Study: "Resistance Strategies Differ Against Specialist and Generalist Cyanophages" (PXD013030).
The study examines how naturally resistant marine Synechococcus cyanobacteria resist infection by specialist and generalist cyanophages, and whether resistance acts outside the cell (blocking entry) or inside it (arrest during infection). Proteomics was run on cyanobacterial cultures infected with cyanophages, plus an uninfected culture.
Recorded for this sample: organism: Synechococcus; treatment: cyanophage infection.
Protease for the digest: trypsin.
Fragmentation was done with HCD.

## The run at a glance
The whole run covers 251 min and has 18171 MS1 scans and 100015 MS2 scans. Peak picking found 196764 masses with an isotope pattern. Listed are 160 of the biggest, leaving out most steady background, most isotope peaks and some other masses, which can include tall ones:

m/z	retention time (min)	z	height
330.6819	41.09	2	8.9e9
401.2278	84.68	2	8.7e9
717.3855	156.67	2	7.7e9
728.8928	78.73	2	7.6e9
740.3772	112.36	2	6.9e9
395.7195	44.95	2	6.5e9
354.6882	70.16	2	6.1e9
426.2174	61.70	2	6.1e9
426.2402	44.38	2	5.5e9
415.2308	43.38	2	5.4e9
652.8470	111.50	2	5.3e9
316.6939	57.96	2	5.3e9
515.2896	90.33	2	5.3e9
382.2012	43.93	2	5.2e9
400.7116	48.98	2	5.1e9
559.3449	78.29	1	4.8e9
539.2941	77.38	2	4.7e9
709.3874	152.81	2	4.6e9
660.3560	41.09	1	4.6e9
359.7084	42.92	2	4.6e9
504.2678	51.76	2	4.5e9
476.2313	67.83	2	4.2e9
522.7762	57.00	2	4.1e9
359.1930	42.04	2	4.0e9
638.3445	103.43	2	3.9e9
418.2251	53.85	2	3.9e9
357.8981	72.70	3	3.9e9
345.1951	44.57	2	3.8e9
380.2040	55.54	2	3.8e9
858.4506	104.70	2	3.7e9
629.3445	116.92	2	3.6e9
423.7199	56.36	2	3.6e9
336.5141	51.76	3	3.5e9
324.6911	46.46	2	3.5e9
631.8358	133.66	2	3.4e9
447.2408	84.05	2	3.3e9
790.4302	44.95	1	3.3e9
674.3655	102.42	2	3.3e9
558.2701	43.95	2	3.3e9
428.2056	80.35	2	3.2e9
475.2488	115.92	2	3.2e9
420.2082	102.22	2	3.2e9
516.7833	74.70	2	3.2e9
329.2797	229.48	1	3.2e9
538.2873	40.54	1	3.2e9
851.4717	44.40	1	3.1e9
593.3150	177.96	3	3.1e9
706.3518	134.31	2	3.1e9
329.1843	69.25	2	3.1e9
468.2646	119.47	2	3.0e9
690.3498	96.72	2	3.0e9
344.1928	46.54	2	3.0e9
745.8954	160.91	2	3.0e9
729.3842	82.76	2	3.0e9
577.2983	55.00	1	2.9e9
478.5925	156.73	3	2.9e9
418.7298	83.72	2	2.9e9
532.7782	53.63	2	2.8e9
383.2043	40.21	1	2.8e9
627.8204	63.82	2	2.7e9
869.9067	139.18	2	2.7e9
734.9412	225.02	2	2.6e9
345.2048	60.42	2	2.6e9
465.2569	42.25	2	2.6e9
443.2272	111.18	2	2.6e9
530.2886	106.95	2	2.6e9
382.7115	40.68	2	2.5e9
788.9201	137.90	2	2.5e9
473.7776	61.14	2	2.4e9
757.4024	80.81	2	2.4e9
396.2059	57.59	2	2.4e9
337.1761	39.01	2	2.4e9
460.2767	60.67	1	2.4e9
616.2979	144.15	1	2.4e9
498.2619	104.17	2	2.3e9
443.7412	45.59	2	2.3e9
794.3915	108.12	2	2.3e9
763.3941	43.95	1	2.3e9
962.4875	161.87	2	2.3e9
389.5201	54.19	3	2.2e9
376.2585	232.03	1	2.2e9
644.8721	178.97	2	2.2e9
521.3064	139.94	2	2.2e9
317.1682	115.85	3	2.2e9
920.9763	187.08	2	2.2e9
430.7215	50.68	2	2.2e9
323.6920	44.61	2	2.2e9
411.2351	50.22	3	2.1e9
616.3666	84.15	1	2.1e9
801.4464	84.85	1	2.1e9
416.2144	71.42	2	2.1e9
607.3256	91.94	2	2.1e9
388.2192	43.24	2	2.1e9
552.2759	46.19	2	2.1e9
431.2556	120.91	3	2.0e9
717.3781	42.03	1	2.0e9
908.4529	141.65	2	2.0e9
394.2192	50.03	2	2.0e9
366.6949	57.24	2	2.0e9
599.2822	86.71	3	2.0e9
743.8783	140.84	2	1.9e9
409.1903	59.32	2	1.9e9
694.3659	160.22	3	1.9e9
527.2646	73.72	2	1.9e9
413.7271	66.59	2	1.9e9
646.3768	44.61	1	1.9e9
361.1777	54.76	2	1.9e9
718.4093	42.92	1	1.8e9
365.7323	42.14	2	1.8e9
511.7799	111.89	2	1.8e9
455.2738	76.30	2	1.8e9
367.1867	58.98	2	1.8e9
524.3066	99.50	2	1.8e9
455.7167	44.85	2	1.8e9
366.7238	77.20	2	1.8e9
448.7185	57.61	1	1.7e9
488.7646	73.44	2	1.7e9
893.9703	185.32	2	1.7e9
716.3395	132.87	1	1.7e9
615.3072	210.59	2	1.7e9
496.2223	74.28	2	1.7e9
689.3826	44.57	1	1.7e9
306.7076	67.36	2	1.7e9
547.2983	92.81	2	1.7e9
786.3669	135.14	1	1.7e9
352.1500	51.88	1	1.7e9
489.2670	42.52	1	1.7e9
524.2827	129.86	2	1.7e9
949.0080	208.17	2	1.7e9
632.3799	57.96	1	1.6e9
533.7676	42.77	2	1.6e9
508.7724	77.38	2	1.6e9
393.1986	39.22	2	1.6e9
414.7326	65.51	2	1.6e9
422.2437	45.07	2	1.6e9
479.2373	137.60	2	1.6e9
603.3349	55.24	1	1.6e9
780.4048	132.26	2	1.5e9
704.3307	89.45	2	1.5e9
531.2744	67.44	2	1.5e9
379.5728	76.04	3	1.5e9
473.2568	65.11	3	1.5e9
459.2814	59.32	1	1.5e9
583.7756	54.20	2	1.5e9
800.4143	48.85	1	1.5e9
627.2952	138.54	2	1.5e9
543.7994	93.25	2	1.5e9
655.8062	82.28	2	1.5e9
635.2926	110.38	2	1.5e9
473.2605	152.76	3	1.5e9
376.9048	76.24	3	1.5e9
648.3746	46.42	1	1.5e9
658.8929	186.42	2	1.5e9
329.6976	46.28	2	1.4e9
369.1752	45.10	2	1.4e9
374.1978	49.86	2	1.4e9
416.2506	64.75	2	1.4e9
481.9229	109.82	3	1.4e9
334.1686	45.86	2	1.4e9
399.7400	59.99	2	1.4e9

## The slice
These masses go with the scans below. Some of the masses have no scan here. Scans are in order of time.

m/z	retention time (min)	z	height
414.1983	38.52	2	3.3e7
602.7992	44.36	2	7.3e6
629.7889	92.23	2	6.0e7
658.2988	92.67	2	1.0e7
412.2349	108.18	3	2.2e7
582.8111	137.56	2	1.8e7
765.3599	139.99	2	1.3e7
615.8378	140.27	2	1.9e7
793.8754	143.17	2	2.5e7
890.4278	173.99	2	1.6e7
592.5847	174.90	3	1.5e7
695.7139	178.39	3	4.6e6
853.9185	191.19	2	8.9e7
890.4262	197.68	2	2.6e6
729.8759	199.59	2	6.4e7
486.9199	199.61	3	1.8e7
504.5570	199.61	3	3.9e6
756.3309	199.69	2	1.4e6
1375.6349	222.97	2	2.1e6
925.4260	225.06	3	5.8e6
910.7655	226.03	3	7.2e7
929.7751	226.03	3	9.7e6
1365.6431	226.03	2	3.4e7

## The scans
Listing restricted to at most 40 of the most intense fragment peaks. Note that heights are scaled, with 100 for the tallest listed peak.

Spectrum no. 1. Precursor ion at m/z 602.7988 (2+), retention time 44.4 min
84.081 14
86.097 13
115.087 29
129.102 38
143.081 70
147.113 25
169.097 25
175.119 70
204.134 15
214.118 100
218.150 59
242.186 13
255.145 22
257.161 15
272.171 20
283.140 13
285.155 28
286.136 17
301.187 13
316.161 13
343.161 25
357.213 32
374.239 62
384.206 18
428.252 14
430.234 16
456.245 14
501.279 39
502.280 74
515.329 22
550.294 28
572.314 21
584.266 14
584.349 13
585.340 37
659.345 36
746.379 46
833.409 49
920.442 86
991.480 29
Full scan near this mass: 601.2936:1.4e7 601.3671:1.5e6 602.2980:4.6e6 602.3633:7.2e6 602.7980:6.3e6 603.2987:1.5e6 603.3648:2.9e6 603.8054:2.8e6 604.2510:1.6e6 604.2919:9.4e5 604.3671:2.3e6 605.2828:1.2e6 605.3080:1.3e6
Sequence: AAAASSSSAASAPR, probability 0.99
Interpreted peaks:
m/z 214.118: b(3)+
m/z 920.442: y(10)+
m/z 175.119: y(1)+
m/z 143.081: b(2)+
m/z 833.409: y(9)+
m/z 746.379: y(8)+
m/z 501.279: y(5)+
m/z 659.345: y(7)+
m/z 115.087: a(2)+
m/z 991.480: y(11)+
m/z 285.155: b(4)+
m/z 169.097: internal-AP
m/z 255.145: y(2)-NH3+
m/z 572.314: y(6)+
m/z 272.171: y(2)+
m/z 257.161: a(4)+

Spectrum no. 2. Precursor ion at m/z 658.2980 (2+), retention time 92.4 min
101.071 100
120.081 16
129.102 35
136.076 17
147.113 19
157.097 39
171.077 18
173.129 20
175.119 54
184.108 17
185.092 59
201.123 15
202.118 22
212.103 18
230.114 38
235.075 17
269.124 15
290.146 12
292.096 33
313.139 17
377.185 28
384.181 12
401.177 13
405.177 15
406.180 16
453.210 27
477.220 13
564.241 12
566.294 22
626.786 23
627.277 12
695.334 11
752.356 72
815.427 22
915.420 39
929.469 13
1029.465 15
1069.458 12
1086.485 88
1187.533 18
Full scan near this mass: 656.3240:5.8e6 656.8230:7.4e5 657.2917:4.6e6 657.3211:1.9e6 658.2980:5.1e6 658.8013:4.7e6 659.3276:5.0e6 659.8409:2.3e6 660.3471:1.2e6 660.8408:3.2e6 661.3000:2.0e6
Sequence: (cam)-ATGNYGEIYDR, probability 0.85
Interpreted peaks:
m/z 101.071: a(1)+
m/z 1086.485: y(9)+
m/z 752.356: y(6)+
m/z 175.119: y(1)+
m/z 915.420: y(7)+
m/z 230.114: b(2)+
m/z 453.210: y(3)+
m/z 566.294: y(4)+
m/z 202.118: a(2)+
m/z 1187.533: y(10)+
m/z 212.103: b(2)-H2O+
m/z 136.076: Y immonium
m/z 269.124: b(3)-H2O+
m/z 1029.465: y(8)+
m/z 401.177: b(4)+
m/z 290.146: y(2)+
m/z 1069.458: y(9)-NH3+
m/z 564.241: b(5)+
m/z 695.334: y(5)+

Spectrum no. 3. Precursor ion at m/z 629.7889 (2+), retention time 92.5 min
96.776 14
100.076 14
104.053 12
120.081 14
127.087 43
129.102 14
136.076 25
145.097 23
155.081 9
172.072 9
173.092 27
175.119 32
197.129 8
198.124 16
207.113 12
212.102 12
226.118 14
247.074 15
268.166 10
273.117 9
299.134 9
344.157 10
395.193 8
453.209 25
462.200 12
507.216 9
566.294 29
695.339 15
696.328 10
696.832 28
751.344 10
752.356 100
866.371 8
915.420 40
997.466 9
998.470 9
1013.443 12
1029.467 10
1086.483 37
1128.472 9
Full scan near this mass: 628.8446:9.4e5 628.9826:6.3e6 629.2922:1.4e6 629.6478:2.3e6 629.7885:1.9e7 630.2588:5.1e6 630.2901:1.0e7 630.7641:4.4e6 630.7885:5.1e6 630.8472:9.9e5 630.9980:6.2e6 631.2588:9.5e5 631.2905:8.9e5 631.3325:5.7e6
Compared with scan 2, this peptide measures about 57.02 Da lighter. Shared peaks include that scan's y(1)+, y(3)+, y(4)+, y(5)+, y(6)+, y(7)+, y(8)+ and y(9)+. Shifted by that mass: scan 2's b(2)+ to 173.092, b(4)+ to 344.157, b(5)+ to 507.216.
Sequence: ATGNYGEIYDR, probability 0.99
Interpreted peaks:
m/z 752.356: y(6)+
m/z 915.420: y(7)+
m/z 1086.483: y(9)+
m/z 175.119: y(1)+
m/z 566.294: y(4)+
m/z 173.092: b(2)+
m/z 453.209: y(3)+
m/z 136.076: Y immonium
m/z 145.097: a(2)+
m/z 695.339: y(5)+
m/z 212.102: b(3)-H2O+
m/z 1029.467: y(8)+
m/z 344.157: b(4)+
m/z 273.117: y(2)-NH3+
m/z 172.072: internal-GN
m/z 155.081: b(2)-H2O+
m/z 507.216: b(5)+

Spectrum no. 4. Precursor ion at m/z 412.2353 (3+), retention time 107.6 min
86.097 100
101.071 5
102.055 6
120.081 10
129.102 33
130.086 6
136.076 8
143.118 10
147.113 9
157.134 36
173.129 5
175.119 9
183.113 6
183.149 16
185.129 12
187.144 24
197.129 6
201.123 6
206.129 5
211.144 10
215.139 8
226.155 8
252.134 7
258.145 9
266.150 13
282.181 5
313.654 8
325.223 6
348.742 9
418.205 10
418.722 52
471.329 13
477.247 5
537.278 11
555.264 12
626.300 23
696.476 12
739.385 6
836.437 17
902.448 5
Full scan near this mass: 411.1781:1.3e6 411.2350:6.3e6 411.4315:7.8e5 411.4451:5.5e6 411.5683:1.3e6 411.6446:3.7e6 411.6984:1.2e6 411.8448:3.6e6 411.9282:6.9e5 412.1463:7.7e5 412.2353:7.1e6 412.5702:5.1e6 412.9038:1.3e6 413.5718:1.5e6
Sequence: ALTLPIAHGEGR, probability 0.99
Interpreted peaks:
m/z 86.097: L/I immonium
m/z 418.722: y(8)++
m/z 157.134: a(2)+
m/z 187.144: internal-LT-CO
m/z 626.300: y(6)+
m/z 836.437: y(8)+
m/z 183.149: internal-LP-CO
m/z 185.129: b(2)+
m/z 555.264: y(5)+
m/z 211.144: internal-LP
m/z 418.205: y(4)+
m/z 175.119: y(1)+
m/z 313.654: y(6)++
m/z 215.139: internal-LT
m/z 739.385: y(7)+
m/z 102.055: E immonium
m/z 197.129: internal-LT-H2O
m/z 282.181: internal-PIA

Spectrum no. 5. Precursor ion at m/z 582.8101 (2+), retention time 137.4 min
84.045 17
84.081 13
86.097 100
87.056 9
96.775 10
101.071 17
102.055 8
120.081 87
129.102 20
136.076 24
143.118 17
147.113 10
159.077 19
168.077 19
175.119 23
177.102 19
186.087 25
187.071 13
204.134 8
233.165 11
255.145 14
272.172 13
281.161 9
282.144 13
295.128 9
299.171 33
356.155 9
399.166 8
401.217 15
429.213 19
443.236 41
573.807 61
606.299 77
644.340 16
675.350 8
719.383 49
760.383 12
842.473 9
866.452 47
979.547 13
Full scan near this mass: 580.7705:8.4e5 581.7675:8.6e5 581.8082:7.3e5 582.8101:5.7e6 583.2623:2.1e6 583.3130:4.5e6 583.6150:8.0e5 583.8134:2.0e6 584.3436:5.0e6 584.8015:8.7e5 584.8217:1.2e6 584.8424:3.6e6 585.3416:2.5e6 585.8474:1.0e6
Sequence: QGLFLYGNPR, probability 0.99
Interpreted peaks:
m/z 86.097: L/I immonium
m/z 120.081: F immonium
m/z 606.299: y(5)+
m/z 573.807: precursor-H2O++
m/z 719.383: y(6)+
m/z 866.452: y(7)+
m/z 443.236: y(4)+
m/z 299.171: b(3)+
m/z 186.087: b(2)+
m/z 136.076: Y immonium
m/z 175.119: y(1)+
m/z 168.077: b(2)-H2O+
m/z 429.213: b(4)-NH3+
m/z 101.071: a(1)+
m/z 84.045: Q-NH3 immonium
m/z 255.145: y(2)-NH3+
m/z 272.172: y(2)+
m/z 282.144: b(3)-NH3+
m/z 87.056: N immonium
m/z 281.161: b(3)-H2O+

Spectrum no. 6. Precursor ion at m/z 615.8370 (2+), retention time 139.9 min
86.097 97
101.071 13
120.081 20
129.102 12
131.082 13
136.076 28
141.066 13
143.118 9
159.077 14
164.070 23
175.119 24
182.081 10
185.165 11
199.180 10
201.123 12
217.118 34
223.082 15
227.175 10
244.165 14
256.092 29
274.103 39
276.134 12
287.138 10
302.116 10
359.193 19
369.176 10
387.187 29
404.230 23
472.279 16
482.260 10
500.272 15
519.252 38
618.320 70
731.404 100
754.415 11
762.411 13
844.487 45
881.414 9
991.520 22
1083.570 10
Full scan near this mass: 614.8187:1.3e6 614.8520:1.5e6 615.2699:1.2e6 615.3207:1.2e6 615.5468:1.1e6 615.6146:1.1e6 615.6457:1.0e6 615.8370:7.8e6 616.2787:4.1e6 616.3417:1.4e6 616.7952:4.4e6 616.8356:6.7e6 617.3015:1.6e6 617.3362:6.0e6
Sequence: GTDLLLVDTAGR, probability 0.99
Interpreted peaks:
m/z 731.404: y(7)+
m/z 86.097: L/I immonium
m/z 618.320: y(6)+
m/z 844.487: y(8)+
m/z 274.103: b(3)+
m/z 519.252: y(5)+
m/z 256.092: b(3)-H2O+
m/z 387.187: b(4)+
m/z 175.119: y(1)+
m/z 404.230: y(4)+
m/z 359.193: a(4)+
m/z 472.279: a(5)+
m/z 500.272: b(5)+
m/z 159.077: b(2)+
m/z 131.082: a(2)+
m/z 141.066: b(2)-H2O+
m/z 227.175: internal-LL
m/z 482.260: b(5)-H2O+
m/z 369.176: b(4)-H2O+
m/z 199.180: internal-LL-CO

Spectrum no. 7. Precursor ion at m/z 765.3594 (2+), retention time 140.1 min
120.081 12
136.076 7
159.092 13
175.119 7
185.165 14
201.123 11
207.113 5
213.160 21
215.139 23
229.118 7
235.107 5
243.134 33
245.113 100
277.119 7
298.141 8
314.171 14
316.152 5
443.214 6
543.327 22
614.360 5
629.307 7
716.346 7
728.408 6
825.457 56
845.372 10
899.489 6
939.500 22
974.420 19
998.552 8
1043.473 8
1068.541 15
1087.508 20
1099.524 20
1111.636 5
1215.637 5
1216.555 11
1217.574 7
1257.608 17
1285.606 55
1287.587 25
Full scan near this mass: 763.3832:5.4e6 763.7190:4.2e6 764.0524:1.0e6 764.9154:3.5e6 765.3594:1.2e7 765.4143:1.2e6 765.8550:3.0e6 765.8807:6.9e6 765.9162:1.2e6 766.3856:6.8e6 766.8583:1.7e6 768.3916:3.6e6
Sequence: LEAELEEREWPE, probability 0.99
Interpreted peaks:
m/z 245.113: y(2)+
m/z 1285.606: b(10)+
m/z 243.134: b(2)+
m/z 1287.587: y(10)+
m/z 215.139: a(2)+
m/z 1087.508: y(8)+
m/z 1099.524: b(9)+
m/z 974.420: y(7)+
m/z 1257.608: a(10)+
m/z 314.171: b(3)+
m/z 159.092: W immonium
m/z 1216.555: y(9)+
m/z 845.372: y(6)+
m/z 443.214: b(4)+

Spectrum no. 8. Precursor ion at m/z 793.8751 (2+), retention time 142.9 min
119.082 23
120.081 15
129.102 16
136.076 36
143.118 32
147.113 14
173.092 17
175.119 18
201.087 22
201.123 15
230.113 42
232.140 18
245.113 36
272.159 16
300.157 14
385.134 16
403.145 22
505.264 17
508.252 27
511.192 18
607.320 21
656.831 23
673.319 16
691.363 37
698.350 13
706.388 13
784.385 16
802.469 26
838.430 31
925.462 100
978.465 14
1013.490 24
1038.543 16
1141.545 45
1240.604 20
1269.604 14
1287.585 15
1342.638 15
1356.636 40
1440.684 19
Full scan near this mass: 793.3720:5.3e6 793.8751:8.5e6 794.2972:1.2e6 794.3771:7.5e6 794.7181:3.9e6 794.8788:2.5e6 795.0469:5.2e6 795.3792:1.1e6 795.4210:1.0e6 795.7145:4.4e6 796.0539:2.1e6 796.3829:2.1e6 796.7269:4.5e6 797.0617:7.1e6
Sequence: none found

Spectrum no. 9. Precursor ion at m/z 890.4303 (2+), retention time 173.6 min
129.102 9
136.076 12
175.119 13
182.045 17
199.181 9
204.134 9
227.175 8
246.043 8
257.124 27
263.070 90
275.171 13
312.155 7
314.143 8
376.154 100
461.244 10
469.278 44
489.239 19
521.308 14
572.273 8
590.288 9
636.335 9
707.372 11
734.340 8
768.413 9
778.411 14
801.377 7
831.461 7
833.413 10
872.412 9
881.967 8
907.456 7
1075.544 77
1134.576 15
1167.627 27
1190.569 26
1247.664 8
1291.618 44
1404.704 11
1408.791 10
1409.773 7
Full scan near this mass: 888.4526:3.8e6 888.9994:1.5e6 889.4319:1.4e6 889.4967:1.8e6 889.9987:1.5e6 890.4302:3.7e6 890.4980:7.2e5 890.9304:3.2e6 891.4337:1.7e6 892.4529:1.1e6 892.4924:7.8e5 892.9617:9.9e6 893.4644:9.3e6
Sequence: not identified

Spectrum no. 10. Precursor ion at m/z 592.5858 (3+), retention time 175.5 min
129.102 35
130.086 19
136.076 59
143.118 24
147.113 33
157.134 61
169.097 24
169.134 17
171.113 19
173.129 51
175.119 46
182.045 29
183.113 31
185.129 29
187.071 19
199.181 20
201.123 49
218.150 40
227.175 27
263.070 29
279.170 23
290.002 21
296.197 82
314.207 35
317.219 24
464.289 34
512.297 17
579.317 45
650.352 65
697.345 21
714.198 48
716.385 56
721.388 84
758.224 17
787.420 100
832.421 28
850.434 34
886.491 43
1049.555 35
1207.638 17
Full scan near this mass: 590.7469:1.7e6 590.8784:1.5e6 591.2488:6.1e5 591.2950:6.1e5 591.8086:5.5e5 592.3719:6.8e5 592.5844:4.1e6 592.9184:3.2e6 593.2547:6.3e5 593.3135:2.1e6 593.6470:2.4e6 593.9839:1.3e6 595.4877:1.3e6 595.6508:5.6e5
Sequence: DM(ox)LLTDPAEAADFVAK plus an iron(III) ion in place of three protons (+52.911 Da), site not determined, probability 0.90
Interpreted peaks:
m/z 721.388: y(7)+
m/z 650.352: y(6)+
m/z 201.123: y(2)-NH3+
m/z 579.317: y(5)+
m/z 218.150: y(2)+
m/z 129.102: y(1)-H2O+
m/z 464.289: y(4)+
m/z 850.434: y(8)+
m/z 147.113: y(1)+
m/z 263.070: b(2)+
m/z 832.421: y(8)-H2O+
m/z 317.219: y(3)+
m/z 130.086: y(1)-NH3+
m/z 758.224: b(6)+

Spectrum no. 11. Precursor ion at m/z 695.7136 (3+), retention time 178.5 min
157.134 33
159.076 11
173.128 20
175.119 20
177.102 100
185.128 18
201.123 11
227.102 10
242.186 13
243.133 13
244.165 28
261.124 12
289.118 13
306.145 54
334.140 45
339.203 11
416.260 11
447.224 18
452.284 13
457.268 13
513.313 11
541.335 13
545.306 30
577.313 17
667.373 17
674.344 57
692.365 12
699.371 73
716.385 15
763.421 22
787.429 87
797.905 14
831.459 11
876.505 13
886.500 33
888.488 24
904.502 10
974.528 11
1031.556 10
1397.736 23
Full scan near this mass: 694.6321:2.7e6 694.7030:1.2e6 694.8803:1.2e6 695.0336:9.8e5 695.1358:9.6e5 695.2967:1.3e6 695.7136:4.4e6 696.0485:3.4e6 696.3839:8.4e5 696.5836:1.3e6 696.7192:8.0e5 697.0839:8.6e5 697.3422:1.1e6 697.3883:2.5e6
Sequence: (cam)-FELIKPPTDVDVVM(ox)IAPK, probability 0.30; FE(cam)LIKPPTDVDVVM(ox)IAPK, probability 0.05
Interpreted peaks, assuming the first:
m/z 177.102: a(1)+
m/z 699.371: y(13)++
m/z 306.145: a(2)+
m/z 334.140: b(2)+
m/z 157.134: internal-IA-CO
m/z 244.165: y(2)+
m/z 888.488: y(8)+
m/z 1397.736: y(13)+
m/z 763.421: y(14)++
m/z 185.128: internal-IA
m/z 447.224: b(3)+
m/z 667.373: y(13)-CH4SO++
m/z 242.186: internal-IK
m/z 876.505: y(16)++
m/z 243.133: internal-EL

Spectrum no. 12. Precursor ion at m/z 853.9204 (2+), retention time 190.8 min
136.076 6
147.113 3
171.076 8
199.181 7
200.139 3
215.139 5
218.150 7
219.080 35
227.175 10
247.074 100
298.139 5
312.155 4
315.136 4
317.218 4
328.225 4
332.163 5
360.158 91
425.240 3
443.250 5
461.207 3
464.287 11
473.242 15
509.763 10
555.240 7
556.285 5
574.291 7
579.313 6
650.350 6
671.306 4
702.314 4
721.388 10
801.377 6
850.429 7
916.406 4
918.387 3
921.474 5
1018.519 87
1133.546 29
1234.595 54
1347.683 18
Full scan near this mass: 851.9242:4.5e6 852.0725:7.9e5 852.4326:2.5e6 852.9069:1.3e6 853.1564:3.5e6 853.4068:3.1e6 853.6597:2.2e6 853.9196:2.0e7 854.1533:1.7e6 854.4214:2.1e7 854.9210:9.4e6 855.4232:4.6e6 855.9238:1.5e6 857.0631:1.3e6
Relative to scan 10, this peptide measures about 68.91 Da lighter. Recurring here: that scan's y(1)+, y(2)+, y(3)+, y(4)+, y(5)+, y(6)+, y(7)+ and y(8)+.
Sequence: DMLLTDPAEAADFVAK, probability 0.99
Interpreted peaks:
m/z 247.074: b(2)+
m/z 360.158: b(3)+
m/z 1018.519: y(10)+
m/z 1234.595: y(12)+
m/z 219.080: a(2)+
m/z 1133.546: y(11)+
m/z 1347.683: y(13)+
m/z 473.242: b(4)+
m/z 464.287: y(4)+
m/z 721.388: y(7)+
m/z 509.763: y(10)++
m/z 227.175: internal-LL
m/z 555.240: internal-PAEAAD
m/z 218.150: y(2)+
m/z 574.291: b(5)+
m/z 850.429: y(8)+
m/z 199.181: internal-LL-CO
m/z 579.313: y(5)+
m/z 650.350: y(6)+
m/z 332.163: a(3)+
m/z 443.250: internal-LLTD
m/z 215.139: internal-LT
m/z 921.474: y(9)+
m/z 298.139: internal-PAE
m/z 556.285: b(5)-H2O+
m/z 317.218: y(3)+
m/z 328.225: internal-LLT
m/z 671.306: b(6)-H2O+
m/z 147.113: y(1)+
m/z 200.139: y(2)-H2O+

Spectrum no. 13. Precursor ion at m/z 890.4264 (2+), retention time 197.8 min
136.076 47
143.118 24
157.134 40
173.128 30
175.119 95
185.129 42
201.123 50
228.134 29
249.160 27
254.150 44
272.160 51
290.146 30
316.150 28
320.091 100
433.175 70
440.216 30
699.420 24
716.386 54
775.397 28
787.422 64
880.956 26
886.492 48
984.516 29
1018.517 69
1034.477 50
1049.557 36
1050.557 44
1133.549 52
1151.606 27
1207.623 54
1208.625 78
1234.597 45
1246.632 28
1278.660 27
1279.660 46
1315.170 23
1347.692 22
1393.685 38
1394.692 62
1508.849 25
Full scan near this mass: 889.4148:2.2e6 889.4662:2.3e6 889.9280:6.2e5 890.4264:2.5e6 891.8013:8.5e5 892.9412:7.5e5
Sequence: (cam)-DM(ox)LLTDPAEAADFVAK, probability 0.30; D(cam)M(ox)LLTDPAEAADFVAK, probability 0.05
Interpreted peaks, assuming the first:
m/z 320.091: b(2)+
m/z 433.175: b(3)+
m/z 1018.517: y(10)+
m/z 1133.549: y(11)+
m/z 201.123: y(2)-NH3+
m/z 1234.597: y(12)+
m/z 440.216: internal-PAEAA
m/z 1347.692: y(13)+

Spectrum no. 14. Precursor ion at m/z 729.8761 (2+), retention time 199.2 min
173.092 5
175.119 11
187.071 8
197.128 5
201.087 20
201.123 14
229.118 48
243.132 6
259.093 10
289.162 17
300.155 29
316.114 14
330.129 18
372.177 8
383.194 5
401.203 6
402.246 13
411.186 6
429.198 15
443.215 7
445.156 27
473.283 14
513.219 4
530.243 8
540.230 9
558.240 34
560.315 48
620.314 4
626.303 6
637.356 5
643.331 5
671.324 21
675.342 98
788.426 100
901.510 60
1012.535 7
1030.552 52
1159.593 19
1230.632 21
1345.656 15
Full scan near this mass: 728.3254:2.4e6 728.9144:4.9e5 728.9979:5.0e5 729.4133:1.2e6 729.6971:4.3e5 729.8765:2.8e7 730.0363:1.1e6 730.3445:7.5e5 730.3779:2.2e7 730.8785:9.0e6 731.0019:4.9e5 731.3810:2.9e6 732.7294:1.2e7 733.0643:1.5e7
Sequence: IDAEELLDSAINR, probability 0.99
Interpreted peaks:
m/z 788.426: y(7)+
m/z 675.342: y(6)+
m/z 901.510: y(8)+
m/z 1030.552: y(9)+
m/z 229.118: b(2)+
m/z 560.315: y(5)+
m/z 558.240: b(5)+
m/z 300.155: b(3)+
m/z 445.156: internal-DAEE
m/z 671.324: b(6)+
m/z 1230.632: y(11)+
m/z 201.087: internal-AE
m/z 1159.593: y(10)+
m/z 330.129: internal-AEE
m/z 289.162: y(2)+
m/z 1345.656: y(12)+
m/z 429.198: b(4)+
m/z 316.114: internal-DAE
m/z 473.283: y(4)+
m/z 201.123: a(2)+
m/z 402.246: y(3)+
m/z 175.119: y(1)+
m/z 259.093: internal-EE
m/z 540.230: b(5)-H2O+
m/z 187.071: internal-DA
m/z 530.243: a(5)+
m/z 372.177: internal-EEL
m/z 443.215: internal-AEEL
m/z 1012.535: y(9)-H2O+
m/z 401.203: a(4)+
m/z 411.186: b(4)-H2O+
m/z 243.132: internal-EL
m/z 643.331: a(6)+
m/z 173.092: internal-AE-CO

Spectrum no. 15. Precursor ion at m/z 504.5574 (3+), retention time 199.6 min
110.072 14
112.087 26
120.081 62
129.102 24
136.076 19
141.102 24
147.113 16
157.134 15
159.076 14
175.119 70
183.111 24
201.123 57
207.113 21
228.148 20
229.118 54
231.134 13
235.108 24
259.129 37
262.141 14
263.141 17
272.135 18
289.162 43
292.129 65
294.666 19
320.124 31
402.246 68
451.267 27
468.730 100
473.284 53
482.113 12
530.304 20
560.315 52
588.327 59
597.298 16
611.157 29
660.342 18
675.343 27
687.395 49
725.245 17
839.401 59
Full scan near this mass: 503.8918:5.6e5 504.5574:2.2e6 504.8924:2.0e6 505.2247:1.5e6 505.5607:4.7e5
Relative to scan 14, this peptide measures about 52.91 Da heavier. The peaks in common include scan 14's b(2)+, y(1)+, y(2)+, y(3)+, y(4)+, y(5)+ and y(6)+. Shifted by that mass: scan 14's b(4)+ to 482.113, b(5)+ to 611.157.
Sequence: IDAEELLDSAINR plus an iron(III) ion in place of three protons (+52.911 Da), site not determined, probability 0.90
Interpreted peaks:
m/z 175.119: y(1)+
m/z 402.246: y(3)+
m/z 201.123: a(2)+
m/z 229.118: b(2)+
m/z 473.284: y(4)+
m/z 560.315: y(5)+
m/z 289.162: y(2)+
m/z 611.157: b(5)+
m/z 675.343: y(6)+
m/z 112.087: R-NH3 immonium
m/z 272.135: y(2)-NH3+
m/z 482.113: b(4)+

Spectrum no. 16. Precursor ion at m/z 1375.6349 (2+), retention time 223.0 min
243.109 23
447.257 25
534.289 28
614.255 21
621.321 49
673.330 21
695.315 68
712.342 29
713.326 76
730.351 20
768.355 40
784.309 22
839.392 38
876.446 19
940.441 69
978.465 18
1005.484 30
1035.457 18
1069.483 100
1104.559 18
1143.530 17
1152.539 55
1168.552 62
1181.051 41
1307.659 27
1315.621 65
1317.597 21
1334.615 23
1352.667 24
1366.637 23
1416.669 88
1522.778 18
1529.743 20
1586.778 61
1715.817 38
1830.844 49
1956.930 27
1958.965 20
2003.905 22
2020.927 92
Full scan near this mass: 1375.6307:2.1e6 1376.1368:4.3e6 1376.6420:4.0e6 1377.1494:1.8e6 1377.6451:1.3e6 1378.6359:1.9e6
Sequence: AGNFGPSVW(kyn)DEGLTFVETAM(ox)SSGGSVK, probability 0.90
Interpreted peaks:
m/z 1069.483: y(11)+
m/z 2020.927: y(19)+
m/z 1416.669: y(14)+
m/z 713.326: b(8)-NH3+
m/z 940.441: y(10)+
m/z 1315.621: y(13)+
m/z 1168.552: y(12)+
m/z 1586.778: y(16)+
m/z 1152.539: y(22)++
m/z 621.321: y(7)+
m/z 1830.844: y(18)+
m/z 1181.051: y(23)++
m/z 768.355: y(8)+
m/z 1715.817: y(17)+
m/z 839.392: y(9)+
m/z 1005.484: y(11)-CH4SO+
m/z 712.342: b(8)-H2O+
m/z 534.289: y(6)+
m/z 1956.930: y(19)-CH4SO+
m/z 447.257: y(5)+
m/z 1352.667: y(14)-CH4SO+
m/z 243.109: b(3)+
m/z 1366.637: precursor-H2O++
m/z 2003.905: y(19)-NH3+
m/z 614.255: b(7)-NH3+
m/z 730.351: b(8)+
m/z 1529.743: y(15)+
m/z 876.446: y(10)-CH4SO+
m/z 1522.778: y(16)-CH4SO+
m/z 1104.559: y(12)-CH4SO+
m/z 1035.457: b(10)+
m/z 1143.530: y(22)-H2O++

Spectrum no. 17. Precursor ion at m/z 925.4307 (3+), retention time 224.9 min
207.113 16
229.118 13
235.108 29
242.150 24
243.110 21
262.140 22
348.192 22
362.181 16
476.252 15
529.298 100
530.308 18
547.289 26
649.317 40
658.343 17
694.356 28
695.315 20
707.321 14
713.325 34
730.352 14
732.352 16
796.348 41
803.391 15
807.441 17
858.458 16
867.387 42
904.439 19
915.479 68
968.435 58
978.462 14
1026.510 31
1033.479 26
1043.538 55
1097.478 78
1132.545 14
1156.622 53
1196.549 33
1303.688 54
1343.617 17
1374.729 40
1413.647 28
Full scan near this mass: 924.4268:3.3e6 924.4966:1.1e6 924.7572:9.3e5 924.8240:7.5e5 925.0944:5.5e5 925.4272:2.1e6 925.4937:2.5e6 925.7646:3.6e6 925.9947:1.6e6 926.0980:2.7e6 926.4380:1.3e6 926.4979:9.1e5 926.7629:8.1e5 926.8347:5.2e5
Sequence: AGNFGPSVWDEGLTFVETAM(ox)SSGGS(fo)VK, probability 0.15; AGNFGPSVWDEGLTFVETAM(ox)S(fo)SGGSVK, probability 0.10; AGNFGPSVWDEGLTFVETAM(ox)SS(fo)GGSVK, probability 0.10
Interpreted peaks, assuming the first:
m/z 1097.478: y(11)+
m/z 968.435: y(10)+
m/z 867.387: y(9)+
m/z 796.348: y(8)+
m/z 649.317: y(7)+
m/z 713.325: b(8)-NH3+
m/z 1196.549: y(12)+
m/z 1413.647: b(14)-H2O+
m/z 1033.479: y(11)-CH4SO+
m/z 348.192: internal-TFV
m/z 243.110: b(3)+
m/z 904.439: y(10)-CH4SO+
m/z 1343.617: y(13)+
m/z 732.352: y(8)-CH4SO+
m/z 803.391: y(9)-CH4SO+
m/z 730.352: b(8)+
m/z 1132.545: y(12)-CH4SO+

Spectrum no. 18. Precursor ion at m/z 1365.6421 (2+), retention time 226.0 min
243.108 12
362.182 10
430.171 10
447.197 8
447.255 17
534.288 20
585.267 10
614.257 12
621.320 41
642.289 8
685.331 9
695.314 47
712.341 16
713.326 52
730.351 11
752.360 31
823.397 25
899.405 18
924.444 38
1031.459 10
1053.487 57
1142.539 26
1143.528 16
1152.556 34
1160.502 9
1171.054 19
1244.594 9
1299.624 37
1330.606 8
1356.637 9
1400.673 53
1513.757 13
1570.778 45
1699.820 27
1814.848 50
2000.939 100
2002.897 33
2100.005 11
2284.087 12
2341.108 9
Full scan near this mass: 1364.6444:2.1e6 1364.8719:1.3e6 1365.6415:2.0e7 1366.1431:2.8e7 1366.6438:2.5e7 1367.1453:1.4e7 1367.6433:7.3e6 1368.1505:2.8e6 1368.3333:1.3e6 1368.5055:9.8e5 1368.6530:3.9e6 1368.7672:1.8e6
Relative to scan 16, this peptide measures about 19.99 Da lighter. Shared peaks include scan 16's b(3)+, b(8)+, y(5)+, y(6)+ and y(7)+. Shifted by that mass, divided by the ion's charge: scan 16's y(19)+ to 2000.939, y(22)++ to 1142.539, y(23)++ to 1171.054.
Sequence: AGNFGPSVWDEGLTFVETAMSSGGSVK, probability 0.99
Interpreted peaks:
m/z 2000.939: y(19)+
m/z 1053.487: y(11)+
m/z 1400.673: y(14)+
m/z 713.326: b(8)-NH3+
m/z 1814.848: y(18)+
m/z 1570.778: y(16)+
m/z 621.320: y(7)+
m/z 924.444: y(10)+
m/z 1299.624: y(13)+
m/z 1152.556: y(12)+
m/z 752.360: y(8)+
m/z 1699.820: y(17)+
m/z 1142.539: y(22)++
m/z 823.397: y(9)+
m/z 534.288: y(6)+
m/z 1171.054: y(23)++
m/z 899.405: b(9)-NH3+
m/z 447.255: y(5)+
m/z 712.341: b(8)-H2O+
m/z 1513.757: y(15)+
m/z 614.257: b(7)-NH3+
m/z 2284.087: y(22)+
m/z 243.108: b(3)+
m/z 730.351: b(8)+
m/z 2100.005: y(20)+
m/z 585.267: internal-PSVWD
m/z 1031.459: b(10)+
m/z 430.171: b(5)-NH3+
m/z 1244.594: y(24)++
m/z 1160.502: b(11)+
m/z 2341.108: y(23)+
m/z 1356.637: precursor-H2O++
m/z 1330.606: b(13)+
m/z 447.197: b(5)+

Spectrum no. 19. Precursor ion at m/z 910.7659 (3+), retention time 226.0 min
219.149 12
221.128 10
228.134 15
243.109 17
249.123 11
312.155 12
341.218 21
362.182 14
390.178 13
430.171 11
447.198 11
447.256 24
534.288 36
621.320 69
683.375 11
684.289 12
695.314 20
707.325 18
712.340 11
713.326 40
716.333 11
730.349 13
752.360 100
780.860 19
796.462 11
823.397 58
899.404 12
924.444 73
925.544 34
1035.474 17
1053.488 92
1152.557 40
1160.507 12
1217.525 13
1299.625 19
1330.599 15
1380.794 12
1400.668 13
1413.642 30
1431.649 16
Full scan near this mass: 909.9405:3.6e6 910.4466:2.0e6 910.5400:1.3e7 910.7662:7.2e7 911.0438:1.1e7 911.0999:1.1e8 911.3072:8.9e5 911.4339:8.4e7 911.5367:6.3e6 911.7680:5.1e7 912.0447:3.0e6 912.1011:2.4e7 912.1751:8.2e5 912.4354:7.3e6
The same neutral mass as scan 18, in a different charge state and at about the same time. Shared peaks include that scan's y(7)+, y(8)+, y(9)+, y(10)+, y(11)+, y(12)+, y(13)+ and y(14)+.
Sequence: AGNFGPSVWDEGLTFVETAMSSGGSVK, probability 0.99
Interpreted peaks:
m/z 752.360: y(8)+
m/z 1053.488: y(11)+
m/z 924.444: y(10)+
m/z 621.320: y(7)+
m/z 823.397: y(9)+
m/z 1152.557: y(12)+
m/z 713.326: b(8)-NH3+
m/z 534.288: y(6)+
m/z 1413.642: b(14)-H2O+
m/z 447.256: y(5)+
m/z 1299.625: y(13)+
m/z 1035.474: y(11)-H2O+
m/z 243.109: b(3)+
m/z 1431.649: b(14)+
m/z 1330.599: b(13)+
m/z 362.182: a(4)+
m/z 390.178: b(4)+
m/z 1400.668: y(14)+
m/z 730.349: b(8)+
m/z 1217.525: b(12)+
m/z 899.404: b(9)-NH3+
m/z 1160.507: b(11)+
m/z 447.198: b(5)+
m/z 430.171: b(5)-NH3+
m/z 249.123: internal-TF
m/z 712.340: b(8)-H2O+
m/z 221.128: internal-TF-CO

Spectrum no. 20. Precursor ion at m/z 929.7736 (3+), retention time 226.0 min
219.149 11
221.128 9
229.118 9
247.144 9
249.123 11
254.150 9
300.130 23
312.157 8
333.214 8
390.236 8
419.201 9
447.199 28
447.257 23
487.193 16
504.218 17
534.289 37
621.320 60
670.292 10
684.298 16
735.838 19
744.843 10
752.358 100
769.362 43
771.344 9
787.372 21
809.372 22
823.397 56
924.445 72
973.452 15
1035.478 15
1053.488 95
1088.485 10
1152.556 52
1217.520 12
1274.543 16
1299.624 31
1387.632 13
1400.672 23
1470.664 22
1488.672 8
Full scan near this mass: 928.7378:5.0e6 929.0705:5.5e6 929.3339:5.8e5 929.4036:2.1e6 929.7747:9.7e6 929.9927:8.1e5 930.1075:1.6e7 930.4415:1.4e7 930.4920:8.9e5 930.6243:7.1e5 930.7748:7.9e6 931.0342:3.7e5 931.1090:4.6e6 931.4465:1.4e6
Compared with scan 19, this peptide measures about 57.02 Da heavier. The peaks in common include that scan's y(7)+, y(8)+, y(9)+, y(10)+, y(11)+, y(12)+, y(13)+ and y(14)+. Shifted by that mass: that scan's b(3)+ to 300.130, b(4)+ to 447.199, b(5)+ to 504.218, b(8)+ to 787.372, b(11)+ to 1217.520.
Sequence: (cam)-AGNFGPSVWDEGLTFVETAMSSGGSVK, probability 0.60
Interpreted peaks:
m/z 752.358: y(8)+
m/z 1053.488: y(11)+
m/z 924.445: y(10)+
m/z 621.320: y(7)+
m/z 823.397: y(9)+
m/z 1152.556: y(12)+
m/z 769.362: b(8)-H2O+
m/z 534.289: y(6)+
m/z 1299.624: y(13)+
m/z 447.199: b(4)+
m/z 300.130: b(3)+
m/z 447.257: y(5)+
m/z 1400.672: y(14)+
m/z 1470.664: b(14)-H2O+
m/z 787.372: b(8)+
m/z 504.218: b(5)+
m/z 1274.543: b(12)+
m/z 487.193: b(5)-NH3+
m/z 973.452: b(9)+
m/z 1035.478: y(11)-H2O+
m/z 1387.632: b(13)+
m/z 1217.520: b(11)+
m/z 249.123: internal-TF
m/z 219.149: internal-FV-CO
m/z 670.292: b(7)-H2O+
m/z 1088.485: b(10)+
m/z 419.201: a(4)+
m/z 247.144: internal-FV
m/z 229.118: internal-VE
m/z 221.128: internal-TF-CO
m/z 1488.672: b(14)+
m/z 390.236: y(4)+
m/z 333.214: y(3)+

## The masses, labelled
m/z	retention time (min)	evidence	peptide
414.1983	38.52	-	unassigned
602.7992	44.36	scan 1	AAAASSSSAASAPR
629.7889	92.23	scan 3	ATGNYGEIYDR
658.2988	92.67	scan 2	(cam)-ATGNYGEIYDR
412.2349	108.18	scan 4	ALTLPIAHGEGR
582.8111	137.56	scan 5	QGLFLYGNPR
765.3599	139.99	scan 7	LEAELEEREWPE
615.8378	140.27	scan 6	GTDLLLVDTAGR
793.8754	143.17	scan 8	unassigned
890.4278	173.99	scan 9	unassigned
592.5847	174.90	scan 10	DM(ox)LLTDPAEAADFVAK, carrying an iron(III) ion in place of three protons (+52.911 Da) at an undetermined site
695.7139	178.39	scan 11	(cam)-FELIKPPTDVDVVM(ox)IAPK (only a guess)
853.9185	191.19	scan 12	DMLLTDPAEAADFVAK
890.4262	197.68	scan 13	(cam)-DM(ox)LLTDPAEAADFVAK (only a guess)
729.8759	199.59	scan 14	IDAEELLDSAINR
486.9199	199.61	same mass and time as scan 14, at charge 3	IDAEELLDSAINR
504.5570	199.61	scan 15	IDAEELLDSAINR and an iron(III) ion in place of three protons (+52.911 Da), position not fixed by the fragments
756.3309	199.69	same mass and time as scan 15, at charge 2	IDAEELLDSAINR and an iron(III) ion in place of three protons (+52.911 Da), position not fixed by the fragments
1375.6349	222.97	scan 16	AGNFGPSVW(kyn)DEGLTFVETAM(ox)SSGGSVK
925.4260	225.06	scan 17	AGNFGPSVWDEGLTFVETAM(ox)SSGGS(fo)VK (only a guess)
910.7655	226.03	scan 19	AGNFGPSVWDEGLTFVETAMSSGGSVK
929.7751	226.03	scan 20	(cam)-AGNFGPSVWDEGLTFVETAMSSGGSVK (uncertain)
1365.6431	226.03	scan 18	AGNFGPSVWDEGLTFVETAMSSGGSVK